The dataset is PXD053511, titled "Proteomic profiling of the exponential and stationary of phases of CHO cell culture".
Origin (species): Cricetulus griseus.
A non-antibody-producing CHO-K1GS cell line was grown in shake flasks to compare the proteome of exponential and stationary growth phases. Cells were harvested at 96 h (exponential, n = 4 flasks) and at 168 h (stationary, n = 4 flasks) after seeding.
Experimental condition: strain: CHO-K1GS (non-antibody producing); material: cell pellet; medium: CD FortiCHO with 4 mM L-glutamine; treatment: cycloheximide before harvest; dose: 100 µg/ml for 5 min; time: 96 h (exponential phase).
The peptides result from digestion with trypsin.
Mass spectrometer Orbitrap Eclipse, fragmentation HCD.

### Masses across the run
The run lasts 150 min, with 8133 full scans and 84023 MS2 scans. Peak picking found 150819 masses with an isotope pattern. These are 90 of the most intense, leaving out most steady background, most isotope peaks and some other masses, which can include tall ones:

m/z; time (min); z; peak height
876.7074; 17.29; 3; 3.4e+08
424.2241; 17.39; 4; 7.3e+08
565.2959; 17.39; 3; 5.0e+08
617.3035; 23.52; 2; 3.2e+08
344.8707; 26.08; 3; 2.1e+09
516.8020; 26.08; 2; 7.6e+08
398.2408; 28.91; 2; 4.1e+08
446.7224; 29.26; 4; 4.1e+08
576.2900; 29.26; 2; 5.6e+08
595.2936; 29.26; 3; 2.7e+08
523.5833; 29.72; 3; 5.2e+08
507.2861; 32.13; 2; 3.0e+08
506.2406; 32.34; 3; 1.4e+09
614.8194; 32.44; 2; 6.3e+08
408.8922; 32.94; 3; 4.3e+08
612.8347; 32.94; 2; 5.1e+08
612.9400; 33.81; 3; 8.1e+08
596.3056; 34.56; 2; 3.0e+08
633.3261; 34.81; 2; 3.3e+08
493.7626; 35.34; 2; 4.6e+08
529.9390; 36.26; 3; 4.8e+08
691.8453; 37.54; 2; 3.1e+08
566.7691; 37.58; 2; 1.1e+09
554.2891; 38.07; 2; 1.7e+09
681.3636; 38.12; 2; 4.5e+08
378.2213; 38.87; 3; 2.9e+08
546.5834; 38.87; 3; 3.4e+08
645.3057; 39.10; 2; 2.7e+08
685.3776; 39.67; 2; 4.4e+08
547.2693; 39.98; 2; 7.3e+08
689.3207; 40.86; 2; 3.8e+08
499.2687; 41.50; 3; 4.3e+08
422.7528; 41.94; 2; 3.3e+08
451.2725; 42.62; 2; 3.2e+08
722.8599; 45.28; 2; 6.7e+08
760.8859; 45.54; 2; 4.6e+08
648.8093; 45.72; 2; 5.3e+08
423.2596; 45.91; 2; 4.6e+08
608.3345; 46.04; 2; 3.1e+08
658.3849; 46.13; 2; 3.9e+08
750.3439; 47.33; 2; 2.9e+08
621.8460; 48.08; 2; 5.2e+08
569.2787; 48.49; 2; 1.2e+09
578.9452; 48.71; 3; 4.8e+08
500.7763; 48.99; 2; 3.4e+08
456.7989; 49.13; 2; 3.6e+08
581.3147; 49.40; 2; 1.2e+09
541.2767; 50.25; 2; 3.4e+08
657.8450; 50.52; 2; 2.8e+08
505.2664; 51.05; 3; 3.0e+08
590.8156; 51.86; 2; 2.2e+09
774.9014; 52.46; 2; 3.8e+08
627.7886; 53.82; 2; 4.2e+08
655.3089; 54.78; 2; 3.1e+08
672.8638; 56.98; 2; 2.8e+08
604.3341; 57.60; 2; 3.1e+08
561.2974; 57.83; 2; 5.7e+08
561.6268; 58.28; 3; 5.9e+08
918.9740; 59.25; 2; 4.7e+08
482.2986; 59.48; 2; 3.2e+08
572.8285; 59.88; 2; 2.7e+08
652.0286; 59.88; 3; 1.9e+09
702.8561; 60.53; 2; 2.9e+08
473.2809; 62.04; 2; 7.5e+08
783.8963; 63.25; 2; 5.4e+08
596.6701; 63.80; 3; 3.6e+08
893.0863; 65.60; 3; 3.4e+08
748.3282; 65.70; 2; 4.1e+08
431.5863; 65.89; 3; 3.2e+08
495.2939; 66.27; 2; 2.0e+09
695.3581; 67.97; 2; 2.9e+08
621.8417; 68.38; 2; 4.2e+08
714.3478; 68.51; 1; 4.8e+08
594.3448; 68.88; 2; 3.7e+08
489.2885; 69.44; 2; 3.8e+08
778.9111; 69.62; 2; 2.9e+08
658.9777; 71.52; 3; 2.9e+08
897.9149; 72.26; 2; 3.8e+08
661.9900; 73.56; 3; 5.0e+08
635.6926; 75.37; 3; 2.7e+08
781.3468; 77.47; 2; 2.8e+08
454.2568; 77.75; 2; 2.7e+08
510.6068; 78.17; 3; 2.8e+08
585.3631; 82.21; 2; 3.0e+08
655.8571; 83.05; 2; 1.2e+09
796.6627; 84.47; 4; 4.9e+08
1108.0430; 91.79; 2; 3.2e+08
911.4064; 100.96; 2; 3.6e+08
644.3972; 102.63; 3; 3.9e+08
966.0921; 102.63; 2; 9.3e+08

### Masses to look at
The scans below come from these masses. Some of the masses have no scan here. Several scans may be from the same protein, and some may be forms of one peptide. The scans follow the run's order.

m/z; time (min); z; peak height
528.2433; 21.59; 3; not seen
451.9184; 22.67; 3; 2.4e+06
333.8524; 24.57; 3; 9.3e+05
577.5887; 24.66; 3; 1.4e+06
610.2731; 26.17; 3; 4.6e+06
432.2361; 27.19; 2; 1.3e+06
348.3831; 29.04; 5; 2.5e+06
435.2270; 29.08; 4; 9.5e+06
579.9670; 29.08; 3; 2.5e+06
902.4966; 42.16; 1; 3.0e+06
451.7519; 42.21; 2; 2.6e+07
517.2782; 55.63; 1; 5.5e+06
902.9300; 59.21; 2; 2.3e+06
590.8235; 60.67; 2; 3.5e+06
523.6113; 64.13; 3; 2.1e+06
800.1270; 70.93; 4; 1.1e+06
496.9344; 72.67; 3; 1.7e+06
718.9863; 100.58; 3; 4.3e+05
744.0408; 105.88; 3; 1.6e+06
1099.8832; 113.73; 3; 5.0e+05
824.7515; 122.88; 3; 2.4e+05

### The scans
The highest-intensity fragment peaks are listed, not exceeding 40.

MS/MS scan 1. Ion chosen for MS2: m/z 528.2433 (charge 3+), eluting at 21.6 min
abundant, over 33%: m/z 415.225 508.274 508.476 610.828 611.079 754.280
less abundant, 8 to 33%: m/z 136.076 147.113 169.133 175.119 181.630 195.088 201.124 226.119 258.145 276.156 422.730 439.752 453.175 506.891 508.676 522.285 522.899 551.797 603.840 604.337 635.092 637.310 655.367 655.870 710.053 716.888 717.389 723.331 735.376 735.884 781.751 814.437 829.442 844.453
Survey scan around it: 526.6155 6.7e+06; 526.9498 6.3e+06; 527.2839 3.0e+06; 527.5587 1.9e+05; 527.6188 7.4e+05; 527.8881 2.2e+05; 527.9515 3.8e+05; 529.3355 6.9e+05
Ranked matches: {"HGEEWDPQKAEEK": "firm, 99%"}
Fragment assignments: 147.113 is y(1), 276.156 is y(2), 604.337 is y(5), 829.442 is y(7), 415.225 is y(7)(2+), 723.331 is y(12)(2+), 195.088 is b(2), 453.175 is b(4), 754.280 is b(6), 258.145 is y(2)-H2O

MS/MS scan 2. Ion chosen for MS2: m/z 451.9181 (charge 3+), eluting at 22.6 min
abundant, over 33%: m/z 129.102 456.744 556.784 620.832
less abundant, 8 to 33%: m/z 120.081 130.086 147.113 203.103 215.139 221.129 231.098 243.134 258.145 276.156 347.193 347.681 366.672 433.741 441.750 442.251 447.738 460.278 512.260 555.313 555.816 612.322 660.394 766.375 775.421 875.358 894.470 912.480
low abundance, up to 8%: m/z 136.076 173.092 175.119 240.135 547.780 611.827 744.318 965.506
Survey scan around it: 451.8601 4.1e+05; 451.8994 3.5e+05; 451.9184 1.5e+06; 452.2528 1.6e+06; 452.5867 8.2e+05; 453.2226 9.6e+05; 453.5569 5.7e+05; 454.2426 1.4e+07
Ranked matches: {"LKAEHDSLLAEK": "firm, 99%"}
Fragment assignments: 147.113 is y(1), 276.156 is y(2), 347.193 is y(3), 460.278 is y(4), 660.394 is y(6), 775.421 is y(7), 912.480 is y(8), 456.744 is y(8)(2+), 556.784 is y(10)(2+), 620.832 is y(11)(2+), 347.681 is b(6)(2+), 894.470 is b(8), 447.738 is b(8)(2+), 129.102 is y(1)-H2O, 130.086 is y(1)-NH3, 258.145 is y(2)-H2O, 512.260 is y(9)-H2O(2+), 547.780 is y(10)-H2O(2+), 611.827 is y(11)-H2O(2+), 612.322 is y(11)-NH3(2+)

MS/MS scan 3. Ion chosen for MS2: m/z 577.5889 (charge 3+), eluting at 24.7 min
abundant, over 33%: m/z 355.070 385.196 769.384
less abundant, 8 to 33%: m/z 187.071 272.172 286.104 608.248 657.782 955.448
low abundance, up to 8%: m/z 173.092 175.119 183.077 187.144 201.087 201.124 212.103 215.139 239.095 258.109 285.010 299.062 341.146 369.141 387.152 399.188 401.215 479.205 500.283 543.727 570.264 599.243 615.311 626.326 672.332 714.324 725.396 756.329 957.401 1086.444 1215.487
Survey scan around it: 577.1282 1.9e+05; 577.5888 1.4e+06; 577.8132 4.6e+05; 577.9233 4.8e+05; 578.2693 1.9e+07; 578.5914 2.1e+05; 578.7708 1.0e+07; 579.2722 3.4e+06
Ranked matches: {"DSTLVEESNGEHEER": "firm, 99%"}
Fragment assignments: 175.119 is y(1), 570.264 is y(4), 756.329 is y(6), 957.401 is y(8), 479.205 is y(8)(2+), 1086.444 is y(9), 543.727 is y(9)(2+), 1215.487 is y(10), 608.248 is y(10)(2+), 657.782 is y(11)(2+), 714.324 is y(12)(2+), 599.243 is y(10)-H2O(2+), 286.104 is b(3)-H2O, 399.188 is b(4)-H2O
Apparently also in the isolation window: EAGEPGDVEPR (2+, m/z 578.27): 201.087 is b(2), 258.109 is b(3), 272.172 is y(2), 387.152 is b(4), 401.215 is y(3), 500.283 is y(4), 615.311 is y(5), 672.332 is y(6), 769.384 is y(7), 955.448 is y(9)

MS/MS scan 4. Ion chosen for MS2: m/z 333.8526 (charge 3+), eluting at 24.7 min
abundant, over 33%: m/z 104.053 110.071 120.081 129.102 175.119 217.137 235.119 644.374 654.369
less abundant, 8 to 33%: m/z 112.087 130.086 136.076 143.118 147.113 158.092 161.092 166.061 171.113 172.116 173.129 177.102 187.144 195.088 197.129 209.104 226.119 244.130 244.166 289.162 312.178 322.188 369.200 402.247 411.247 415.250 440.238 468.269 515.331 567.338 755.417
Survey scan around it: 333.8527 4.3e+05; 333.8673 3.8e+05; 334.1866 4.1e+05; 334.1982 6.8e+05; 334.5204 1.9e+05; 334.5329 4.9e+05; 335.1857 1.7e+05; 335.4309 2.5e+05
Ranked matches: {"MLTSGVVHR": "firm, 99%"}
Fragment assignments: 175.119 is y(1), 312.178 is y(2), 411.247 is y(3), 567.338 is y(5), 654.369 is y(6), 755.417 is y(7), 158.092 is y(1)-NH3, 217.137 is a(2), 226.119 is internal-SGV-H2O, 244.130 is internal-SGV, 104.053 is imm(M), 110.071 is imm(H), 112.087 is imm(R-NH3)

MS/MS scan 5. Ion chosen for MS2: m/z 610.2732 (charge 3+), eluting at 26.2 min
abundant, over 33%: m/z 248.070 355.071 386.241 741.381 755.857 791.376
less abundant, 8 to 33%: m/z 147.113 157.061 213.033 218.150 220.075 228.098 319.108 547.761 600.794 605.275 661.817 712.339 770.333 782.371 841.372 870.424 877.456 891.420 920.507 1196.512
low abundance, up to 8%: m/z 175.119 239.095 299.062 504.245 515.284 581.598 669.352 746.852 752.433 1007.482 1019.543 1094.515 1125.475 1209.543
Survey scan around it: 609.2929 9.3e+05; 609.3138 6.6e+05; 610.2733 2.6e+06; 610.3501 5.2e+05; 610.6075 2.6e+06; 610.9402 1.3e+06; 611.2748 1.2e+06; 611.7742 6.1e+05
Ranked matches: {"SC[Carbamidomethyl]ASTLDSHEPEEPAAK": "firm, 99%"}
Fragment assignments: 147.113 is y(1), 218.150 is y(2), 386.241 is y(4), 515.284 is y(5), 741.381 is y(7), 870.424 is y(8), 1007.482 is y(9), 504.245 is y(9)(2+), 1094.515 is y(10), 547.761 is y(10)(2+), 1209.543 is y(11), 605.275 is y(11)(2+), 661.817 is y(12)(2+), 712.339 is y(13)(2+), 755.857 is y(14)(2+), 791.376 is y(15)(2+), 248.070 is b(2), 319.108 is b(3), 746.852 is y(14)-H2O(2+), 782.371 is y(15)-H2O(2+), 220.075 is a(2)

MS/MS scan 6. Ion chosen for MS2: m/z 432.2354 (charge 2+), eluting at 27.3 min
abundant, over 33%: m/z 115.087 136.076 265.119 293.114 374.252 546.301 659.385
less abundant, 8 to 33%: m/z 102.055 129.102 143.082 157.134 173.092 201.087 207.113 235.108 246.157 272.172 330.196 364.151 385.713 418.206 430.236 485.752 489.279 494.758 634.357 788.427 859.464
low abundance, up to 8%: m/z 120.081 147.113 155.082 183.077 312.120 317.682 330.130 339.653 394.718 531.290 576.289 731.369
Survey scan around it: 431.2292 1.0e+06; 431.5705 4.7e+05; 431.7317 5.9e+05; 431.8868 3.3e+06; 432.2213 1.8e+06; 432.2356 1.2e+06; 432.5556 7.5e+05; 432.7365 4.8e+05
Ranked matches: none found
Part of the spectrum fits: AAYEAELGDARK (3+, m/z 431.89): 143.082 is b(2), 147.113 is y(1), 374.252 is y(3), 489.279 is y(4), 546.301 is y(5), 659.385 is y(6), 788.427 is y(7), 859.464 is y(8)

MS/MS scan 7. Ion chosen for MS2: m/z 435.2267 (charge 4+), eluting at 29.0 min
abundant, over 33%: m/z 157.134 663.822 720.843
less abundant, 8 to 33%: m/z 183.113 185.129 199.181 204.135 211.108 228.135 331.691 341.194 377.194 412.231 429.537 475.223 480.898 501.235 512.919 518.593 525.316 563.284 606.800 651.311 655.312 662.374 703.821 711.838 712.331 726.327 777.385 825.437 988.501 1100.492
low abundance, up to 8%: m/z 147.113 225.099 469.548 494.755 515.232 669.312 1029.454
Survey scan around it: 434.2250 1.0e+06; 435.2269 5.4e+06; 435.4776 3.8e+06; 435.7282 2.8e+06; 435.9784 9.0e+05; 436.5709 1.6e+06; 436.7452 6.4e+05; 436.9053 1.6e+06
Ranked matches: {"ALLNNSHYYHLAHGK": "firm, 99%"}
Fragment assignments: 147.113 is y(1), 204.135 is y(2), 341.194 is y(3), 412.231 is y(4), 525.316 is y(5), 662.374 is y(6), 331.691 is y(6)(2+), 825.437 is y(7), 988.501 is y(8), 494.755 is y(8)(2+), 563.284 is y(9)(2+), 606.800 is y(10)(2+), 720.843 is y(12)(2+), 480.898 is y(12)(3+), 777.385 is y(13)(2+), 518.593 is y(13)(3+), 185.129 is b(2), 711.838 is y(12)-H2O(2+), 712.331 is y(12)-NH3(2+), 157.134 is a(2), 225.099 is internal-SH, 228.135 is internal-LN

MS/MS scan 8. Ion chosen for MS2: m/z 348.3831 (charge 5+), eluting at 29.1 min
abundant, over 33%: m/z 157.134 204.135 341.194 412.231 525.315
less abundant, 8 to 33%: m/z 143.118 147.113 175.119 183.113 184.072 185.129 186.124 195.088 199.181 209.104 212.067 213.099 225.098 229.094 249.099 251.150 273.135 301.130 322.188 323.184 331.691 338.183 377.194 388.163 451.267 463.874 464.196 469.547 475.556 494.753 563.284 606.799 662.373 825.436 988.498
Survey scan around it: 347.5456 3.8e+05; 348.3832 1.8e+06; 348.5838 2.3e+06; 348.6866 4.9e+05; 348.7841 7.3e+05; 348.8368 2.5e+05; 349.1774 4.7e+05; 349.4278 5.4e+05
Same neutral mass as scan 7, in a different charge state and at about the same time. The peaks in common include that scan's y(5), y(6), y(6)(2+), y(7), y(8), y(8)(2+), y(9)(2+) and y(10)(2+).
Ranked matches: {"ALLNNSHYYHLAHGK": "firm, 99%"}
Fragment assignments: 147.113 is y(1), 204.135 is y(2), 341.194 is y(3), 412.231 is y(4), 525.315 is y(5), 662.373 is y(6), 331.691 is y(6)(2+), 825.436 is y(7), 988.498 is y(8), 494.753 is y(8)(2+), 563.284 is y(9)(2+), 606.799 is y(10)(2+), 185.129 is b(2), 186.124 is y(2)-H2O, 323.184 is y(3)-H2O, 157.134 is a(2), 195.088 is internal-HG, 209.104 is internal-AH, 225.098 is internal-SH, 229.094 is internal-NN, 251.150 is internal-HL, 273.135 is internal-HY-CO, 301.130 is internal-HY, 322.188 is internal-HLA, 388.163 is internal-SHY, 464.196 is internal-HYY

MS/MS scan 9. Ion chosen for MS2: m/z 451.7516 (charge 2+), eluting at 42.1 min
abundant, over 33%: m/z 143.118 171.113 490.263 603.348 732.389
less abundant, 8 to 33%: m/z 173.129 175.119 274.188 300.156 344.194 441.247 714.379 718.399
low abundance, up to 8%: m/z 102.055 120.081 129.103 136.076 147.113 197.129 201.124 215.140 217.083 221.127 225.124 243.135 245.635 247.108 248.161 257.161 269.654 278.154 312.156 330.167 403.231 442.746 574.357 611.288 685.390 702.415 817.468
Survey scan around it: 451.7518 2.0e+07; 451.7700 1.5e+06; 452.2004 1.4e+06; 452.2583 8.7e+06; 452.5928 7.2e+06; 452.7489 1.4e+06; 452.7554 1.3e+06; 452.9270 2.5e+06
Ranked matches: {"GIELSEVR": "firm, 99%"}
Fragment assignments: 175.119 is y(1), 274.188 is y(2), 403.231 is y(3), 490.263 is y(4), 245.635 is y(4)(2+), 603.348 is y(5), 732.389 is y(6), 171.113 is b(2), 300.156 is b(3), 257.161 is y(2)-NH3, 714.379 is y(6)-H2O, 143.118 is a(2), 442.746 is parent-H2O(2+), 173.129 is internal-LS-CO, 201.124 is internal-LS, 215.140 is internal-IE-CO, 217.083 is internal-SE, 225.124 is internal-IE-H2O, 243.135 is internal-IE, 312.156 is internal-ELS-H2O, 330.167 is internal-ELS, 102.055 is imm(E)

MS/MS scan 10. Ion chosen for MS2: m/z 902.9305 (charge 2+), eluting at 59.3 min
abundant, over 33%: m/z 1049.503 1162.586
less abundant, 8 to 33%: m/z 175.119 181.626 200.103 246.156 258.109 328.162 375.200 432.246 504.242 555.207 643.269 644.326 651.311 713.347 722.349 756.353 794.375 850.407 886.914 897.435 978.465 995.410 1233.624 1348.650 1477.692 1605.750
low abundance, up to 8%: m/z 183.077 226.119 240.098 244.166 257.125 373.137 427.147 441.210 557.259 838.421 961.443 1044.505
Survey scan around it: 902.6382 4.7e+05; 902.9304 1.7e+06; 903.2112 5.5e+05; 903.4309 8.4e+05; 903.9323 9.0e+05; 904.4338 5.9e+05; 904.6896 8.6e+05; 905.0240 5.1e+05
Ranked matches: {"AQQEDAIAQQAFEEAR": "firm, 99%"}
Fragment assignments: 175.119 is y(1), 246.156 is y(2), 375.200 is y(3), 504.242 is y(4), 651.311 is y(5), 722.349 is y(6), 850.407 is y(7), 978.465 is y(8), 1049.503 is y(9), 1162.586 is y(10), 1233.624 is y(11), 1348.650 is y(12), 1477.692 is y(13), 1605.750 is y(14), 200.103 is b(2), 328.162 is b(3), 643.269 is b(6), 756.353 is b(7), 961.443 is y(8)-NH3, 794.375 is y(14)-H2O(2+), 183.077 is b(2)-NH3, 555.207 is b(5)-NH3, 240.098 is internal-QE-H2O, 257.125 is internal-QQ, 258.109 is internal-QE, 373.137 is internal-QED

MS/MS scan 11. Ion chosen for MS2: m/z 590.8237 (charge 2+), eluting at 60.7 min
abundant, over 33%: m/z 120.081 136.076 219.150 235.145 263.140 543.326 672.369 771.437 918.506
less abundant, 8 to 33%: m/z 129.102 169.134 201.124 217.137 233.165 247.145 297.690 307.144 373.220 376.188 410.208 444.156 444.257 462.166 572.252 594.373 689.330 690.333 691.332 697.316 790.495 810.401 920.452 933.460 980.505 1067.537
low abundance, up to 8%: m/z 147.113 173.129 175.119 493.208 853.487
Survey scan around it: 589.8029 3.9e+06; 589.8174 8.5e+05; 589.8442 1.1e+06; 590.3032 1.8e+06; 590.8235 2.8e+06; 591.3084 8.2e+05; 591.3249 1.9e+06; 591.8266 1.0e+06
Ranked matches: {"YVFVEVAPTR": "firm, 99%"}
Fragment assignments: 175.119 is y(1), 373.220 is y(3), 444.257 is y(4), 543.326 is y(5), 672.369 is y(6), 771.437 is y(7), 918.506 is y(8), 263.140 is b(2), 410.208 is b(3), 235.145 is a(2), 219.150 is internal-VF-CO, 247.145 is internal-VF, 376.188 is internal-FVE, 120.081 is imm(F), 136.076 is imm(Y)

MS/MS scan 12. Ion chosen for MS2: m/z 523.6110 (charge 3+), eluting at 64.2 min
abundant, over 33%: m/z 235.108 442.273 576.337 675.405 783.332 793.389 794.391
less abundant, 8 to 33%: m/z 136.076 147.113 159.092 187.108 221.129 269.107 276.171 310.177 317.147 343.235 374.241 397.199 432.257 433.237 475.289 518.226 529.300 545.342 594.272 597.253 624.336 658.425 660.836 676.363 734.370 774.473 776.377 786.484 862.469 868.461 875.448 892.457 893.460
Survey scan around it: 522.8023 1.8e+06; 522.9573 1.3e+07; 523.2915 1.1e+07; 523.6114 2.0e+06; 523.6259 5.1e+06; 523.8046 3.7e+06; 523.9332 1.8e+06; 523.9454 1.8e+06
Ranked matches: {"MHPEVISVFGEPVK": "firm, 99%"}
Fragment assignments: 147.113 is y(1), 343.235 is y(3), 529.300 is y(5), 676.363 is y(6), 862.469 is y(8), 269.107 is b(2), 594.272 is b(5), 794.391 is b(7), 893.460 is b(8), 776.377 is b(7)-H2O, 875.448 is b(8)-H2O
Apparently also in the isolation window: FKGPFTDVVTTNLK (3+, m/z 522.96): 276.171 is b(2), 374.241 is y(3), 475.289 is y(4), 576.337 is y(5), 675.405 is y(6), 774.473 is y(7), 793.389 is b(7), 892.457 is b(8)

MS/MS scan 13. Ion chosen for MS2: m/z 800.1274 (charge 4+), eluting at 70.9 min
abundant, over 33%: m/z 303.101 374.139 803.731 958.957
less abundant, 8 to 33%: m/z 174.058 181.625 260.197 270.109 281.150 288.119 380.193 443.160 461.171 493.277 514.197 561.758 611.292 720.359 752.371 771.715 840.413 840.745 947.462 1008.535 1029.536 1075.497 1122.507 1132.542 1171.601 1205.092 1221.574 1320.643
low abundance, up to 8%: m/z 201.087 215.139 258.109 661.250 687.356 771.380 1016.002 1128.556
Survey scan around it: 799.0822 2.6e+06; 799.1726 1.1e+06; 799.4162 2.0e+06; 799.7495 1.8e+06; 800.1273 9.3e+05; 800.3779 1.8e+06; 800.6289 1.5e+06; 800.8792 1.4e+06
Ranked matches: {"[Acetyl]-MEASAEQPGPQLPHAGDHC[Carbamidomethyl]IHDGDFVVLK": "good, 90%"}
Fragment assignments: 260.197 is y(2), 1029.536 is y(9), 720.359 is y(12)(2+), 958.957 is y(17)(2+), 752.371 is y(20)(3+), 771.380 is y(21)(3+), 1205.092 is y(22)(2+), 803.731 is y(22)(3+), 174.058 is b(1), 303.101 is b(2), 374.139 is b(3), 461.171 is b(4), 661.250 is b(6), 443.160 is b(4)-H2O, 514.197 is b(5)-H2O, 201.087 is internal-EA, 258.109 is internal-EQ, 270.109 is internal-EAS-H2O, 288.119 is internal-EAS, 380.193 is internal-QPGP, 493.277 is internal-PGPQL, 771.715 is y(21)(3+) M+1

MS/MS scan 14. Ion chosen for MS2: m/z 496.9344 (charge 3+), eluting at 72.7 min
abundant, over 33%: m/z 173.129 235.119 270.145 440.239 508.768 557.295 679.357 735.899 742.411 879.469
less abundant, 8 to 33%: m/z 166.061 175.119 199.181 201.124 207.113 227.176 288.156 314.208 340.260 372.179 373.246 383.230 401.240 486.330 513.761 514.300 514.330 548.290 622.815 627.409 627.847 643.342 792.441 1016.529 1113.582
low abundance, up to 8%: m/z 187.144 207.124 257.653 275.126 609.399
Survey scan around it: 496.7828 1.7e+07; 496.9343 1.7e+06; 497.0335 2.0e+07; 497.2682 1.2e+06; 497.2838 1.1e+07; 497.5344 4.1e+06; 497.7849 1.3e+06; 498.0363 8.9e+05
Ranked matches: {"SFLSGLHEFPLNK": "tentative, 60%"}
Fragment assignments: 627.847 is y(11)(2+), 207.113 is a(2)
Apparently also in the isolation window: LSSLIILMPHHVEPLER (4+, m/z 496.78): 175.119 is y(1), 201.124 is b(2), 288.156 is b(3), 401.240 is b(4), 514.300 is y(4), 627.409 is b(6), 643.342 is y(5), 742.411 is y(6), 879.469 is y(7), 1016.529 is y(8), 1113.582 is y(9)

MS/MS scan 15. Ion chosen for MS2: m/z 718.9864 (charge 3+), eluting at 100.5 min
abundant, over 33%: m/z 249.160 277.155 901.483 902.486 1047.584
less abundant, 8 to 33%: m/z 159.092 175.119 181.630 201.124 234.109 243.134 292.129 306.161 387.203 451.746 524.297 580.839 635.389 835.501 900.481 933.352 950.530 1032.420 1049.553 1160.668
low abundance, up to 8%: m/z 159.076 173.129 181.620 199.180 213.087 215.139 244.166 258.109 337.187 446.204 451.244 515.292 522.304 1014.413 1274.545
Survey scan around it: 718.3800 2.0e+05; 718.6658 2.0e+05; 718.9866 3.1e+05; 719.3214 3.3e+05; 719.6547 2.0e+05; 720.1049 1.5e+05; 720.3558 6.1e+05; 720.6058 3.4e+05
Ranked matches: {"ELGMEEEDVIEVYQEQTGG": "good, 90%"}
Fragment assignments: 234.109 is y(3), 243.134 is b(2), 933.352 is b(8), 1032.420 is b(9), 1274.545 is b(11), 1014.413 is b(9)-H2O, 215.139 is a(2)

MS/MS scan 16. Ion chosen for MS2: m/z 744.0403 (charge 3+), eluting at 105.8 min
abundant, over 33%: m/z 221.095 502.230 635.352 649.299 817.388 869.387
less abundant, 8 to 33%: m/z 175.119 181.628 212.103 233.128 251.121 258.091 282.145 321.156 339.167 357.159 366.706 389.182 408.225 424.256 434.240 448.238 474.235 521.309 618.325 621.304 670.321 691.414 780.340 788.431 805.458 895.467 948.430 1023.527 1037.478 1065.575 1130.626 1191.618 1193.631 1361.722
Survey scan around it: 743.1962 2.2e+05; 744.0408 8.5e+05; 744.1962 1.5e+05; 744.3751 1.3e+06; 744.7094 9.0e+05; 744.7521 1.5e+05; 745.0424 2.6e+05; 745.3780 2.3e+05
Ranked matches: unidentified

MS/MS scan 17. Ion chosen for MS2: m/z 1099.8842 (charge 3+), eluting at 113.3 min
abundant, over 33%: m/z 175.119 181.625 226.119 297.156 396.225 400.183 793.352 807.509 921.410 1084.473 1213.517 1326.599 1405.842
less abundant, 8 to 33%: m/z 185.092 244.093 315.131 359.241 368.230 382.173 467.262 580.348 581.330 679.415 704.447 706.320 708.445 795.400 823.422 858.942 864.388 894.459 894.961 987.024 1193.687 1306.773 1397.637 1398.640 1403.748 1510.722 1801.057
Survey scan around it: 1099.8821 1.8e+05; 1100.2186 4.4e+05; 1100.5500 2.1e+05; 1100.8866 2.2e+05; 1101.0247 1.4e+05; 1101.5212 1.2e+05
Ranked matches: {"VLGAHILGPGAGEMVNEAALALEYGASCEDIAR": "good, 90%"}
Fragment assignments: 175.119 is y(1), 359.241 is y(3), 706.320 is y(6), 793.352 is y(7), 864.388 is y(8), 921.410 is y(9), 1084.473 is y(10), 1213.517 is y(11), 1326.599 is y(12), 1397.637 is y(13), 1510.722 is y(14), 704.447 is b(7), 823.422 is b(17)(2+), 858.942 is b(18)(2+), 894.459 is b(19)(2+), 226.119 is internal-PGA, 244.093 is internal-NE, 315.131 is internal-NEA, 894.961 is b(19)(2+) M+1, 1398.640 is y(13) M+1

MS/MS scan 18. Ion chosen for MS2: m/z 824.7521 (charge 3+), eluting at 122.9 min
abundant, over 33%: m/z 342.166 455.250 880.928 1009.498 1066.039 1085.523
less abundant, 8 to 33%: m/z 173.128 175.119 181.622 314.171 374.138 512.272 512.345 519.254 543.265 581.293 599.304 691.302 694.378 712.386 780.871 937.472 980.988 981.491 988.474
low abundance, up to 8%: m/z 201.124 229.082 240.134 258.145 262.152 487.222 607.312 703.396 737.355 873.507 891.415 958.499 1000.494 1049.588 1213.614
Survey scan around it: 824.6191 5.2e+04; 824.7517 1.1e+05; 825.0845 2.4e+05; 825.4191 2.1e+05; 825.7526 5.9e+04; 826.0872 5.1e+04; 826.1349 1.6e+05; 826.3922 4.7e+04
Ranked matches: {"[Acetyl]-ADLLGSILSSMEKPPSLGDQESR": "firm, 99%"}
Fragment assignments: 175.119 is y(1), 262.152 is y(2), 519.254 is y(4), 691.302 is y(6), 891.415 is y(8), 988.474 is y(9), 1085.523 is y(10), 543.265 is y(10)(2+), 1213.614 is y(11), 607.312 is y(11)(2+), 737.355 is y(13)(2+), 780.871 is y(14)(2+), 880.928 is y(16)(2+), 937.472 is y(17)(2+), 980.988 is y(18)(2+), 1009.498 is y(19)(2+), 1066.039 is y(20)(2+), 229.082 is b(2), 342.166 is b(3), 455.250 is b(4), 512.272 is b(5), 599.304 is b(6), 712.386 is b(7), 1000.494 is y(19)-H2O(2+), 581.293 is b(6)-H2O, 694.378 is b(7)-H2O, 314.171 is a(3), 173.128 is internal-SI-CO, 201.124 is internal-SI, 240.134 is internal-EK-H2O, 258.145 is internal-EK, 981.491 is y(18)(2+) M+1

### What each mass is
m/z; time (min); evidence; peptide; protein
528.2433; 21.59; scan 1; HGEEWDPQKAEEK; Spag7
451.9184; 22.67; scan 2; LKAEHDSLLAEK; Tars1
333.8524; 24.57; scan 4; MLTSGVVHR; Dhx38
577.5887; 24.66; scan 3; DSTLVEESNGEHEER; Trmt6
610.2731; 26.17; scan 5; SC[Carbamidomethyl]ASTLDSHEPEEPAAK; Trmt6
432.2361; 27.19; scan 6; unknown; -
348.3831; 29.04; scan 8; ALLNNSHYYHLAHGK; a variant or close relative of DLD
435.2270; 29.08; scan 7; ALLNNSHYYHLAHGK; a variant or close relative of DLD
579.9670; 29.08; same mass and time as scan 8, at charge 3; ALLNNSHYYHLAHGK; a variant or close relative of DLD
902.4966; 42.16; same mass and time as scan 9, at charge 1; GIELSEVR; DLD
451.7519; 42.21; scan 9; GIELSEVR; DLD
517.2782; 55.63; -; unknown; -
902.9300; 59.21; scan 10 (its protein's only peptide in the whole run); AQQEDAIAQQAFEEAR; UPF0183 protein C16orf70-like (G3HZJ9) (rests on one peptide)
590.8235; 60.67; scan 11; YVFVEVAPTR; Timm21
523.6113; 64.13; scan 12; MHPEVISVFGEPVK; Timm21
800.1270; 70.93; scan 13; [Acetyl]-MEASAEQPGPQLPHAGDHC[Carbamidomethyl]IHDGDFVVLK; Trmt6
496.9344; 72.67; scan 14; SFLSGLHEFPLNK (uncertain); Trmt6, if the peptide is right
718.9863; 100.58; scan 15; ELGMEEEDVIEVYQEQTGG; Sumo1
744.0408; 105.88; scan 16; unknown; -
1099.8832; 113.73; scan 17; VLGAHILGPGAGEMVNEAALALEYGASCEDIAR; DLD
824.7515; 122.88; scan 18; [Acetyl]-ADLLGSILSSMEKPPSLGDQESR; Spag7

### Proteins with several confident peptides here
- Scans 1 and 18: 2 peptides of Sperm-associated antigen 7 (Spag7, G3GYC8). These scans cover residues 2-24 and 123-135 of its 227 residues.
- Scans 3, 5 and 13: 3 peptides of tRNA (adenine(58)-N(1))-methyltransferase non-catalytic subunit TRM6 (Trmt6, G3GSC9). These scans cover residues 1-29, 281-295 and 471-487 of its 496 residues. Scan 14 may belong here too.
- Scans 7, 8, 9 and 17: 3 peptides of Dihydrolipoyl dehydrogenase, mitochondrial (DLD, Q8CIZ7) or of its close relatives.
- Scans 11 and 12: 2 peptides of Mitochondrial import inner membrane translocase subunit Tim21 (Timm21, G3IBV8). These scans cover residues 149-162 and 223-232 of its 244 residues.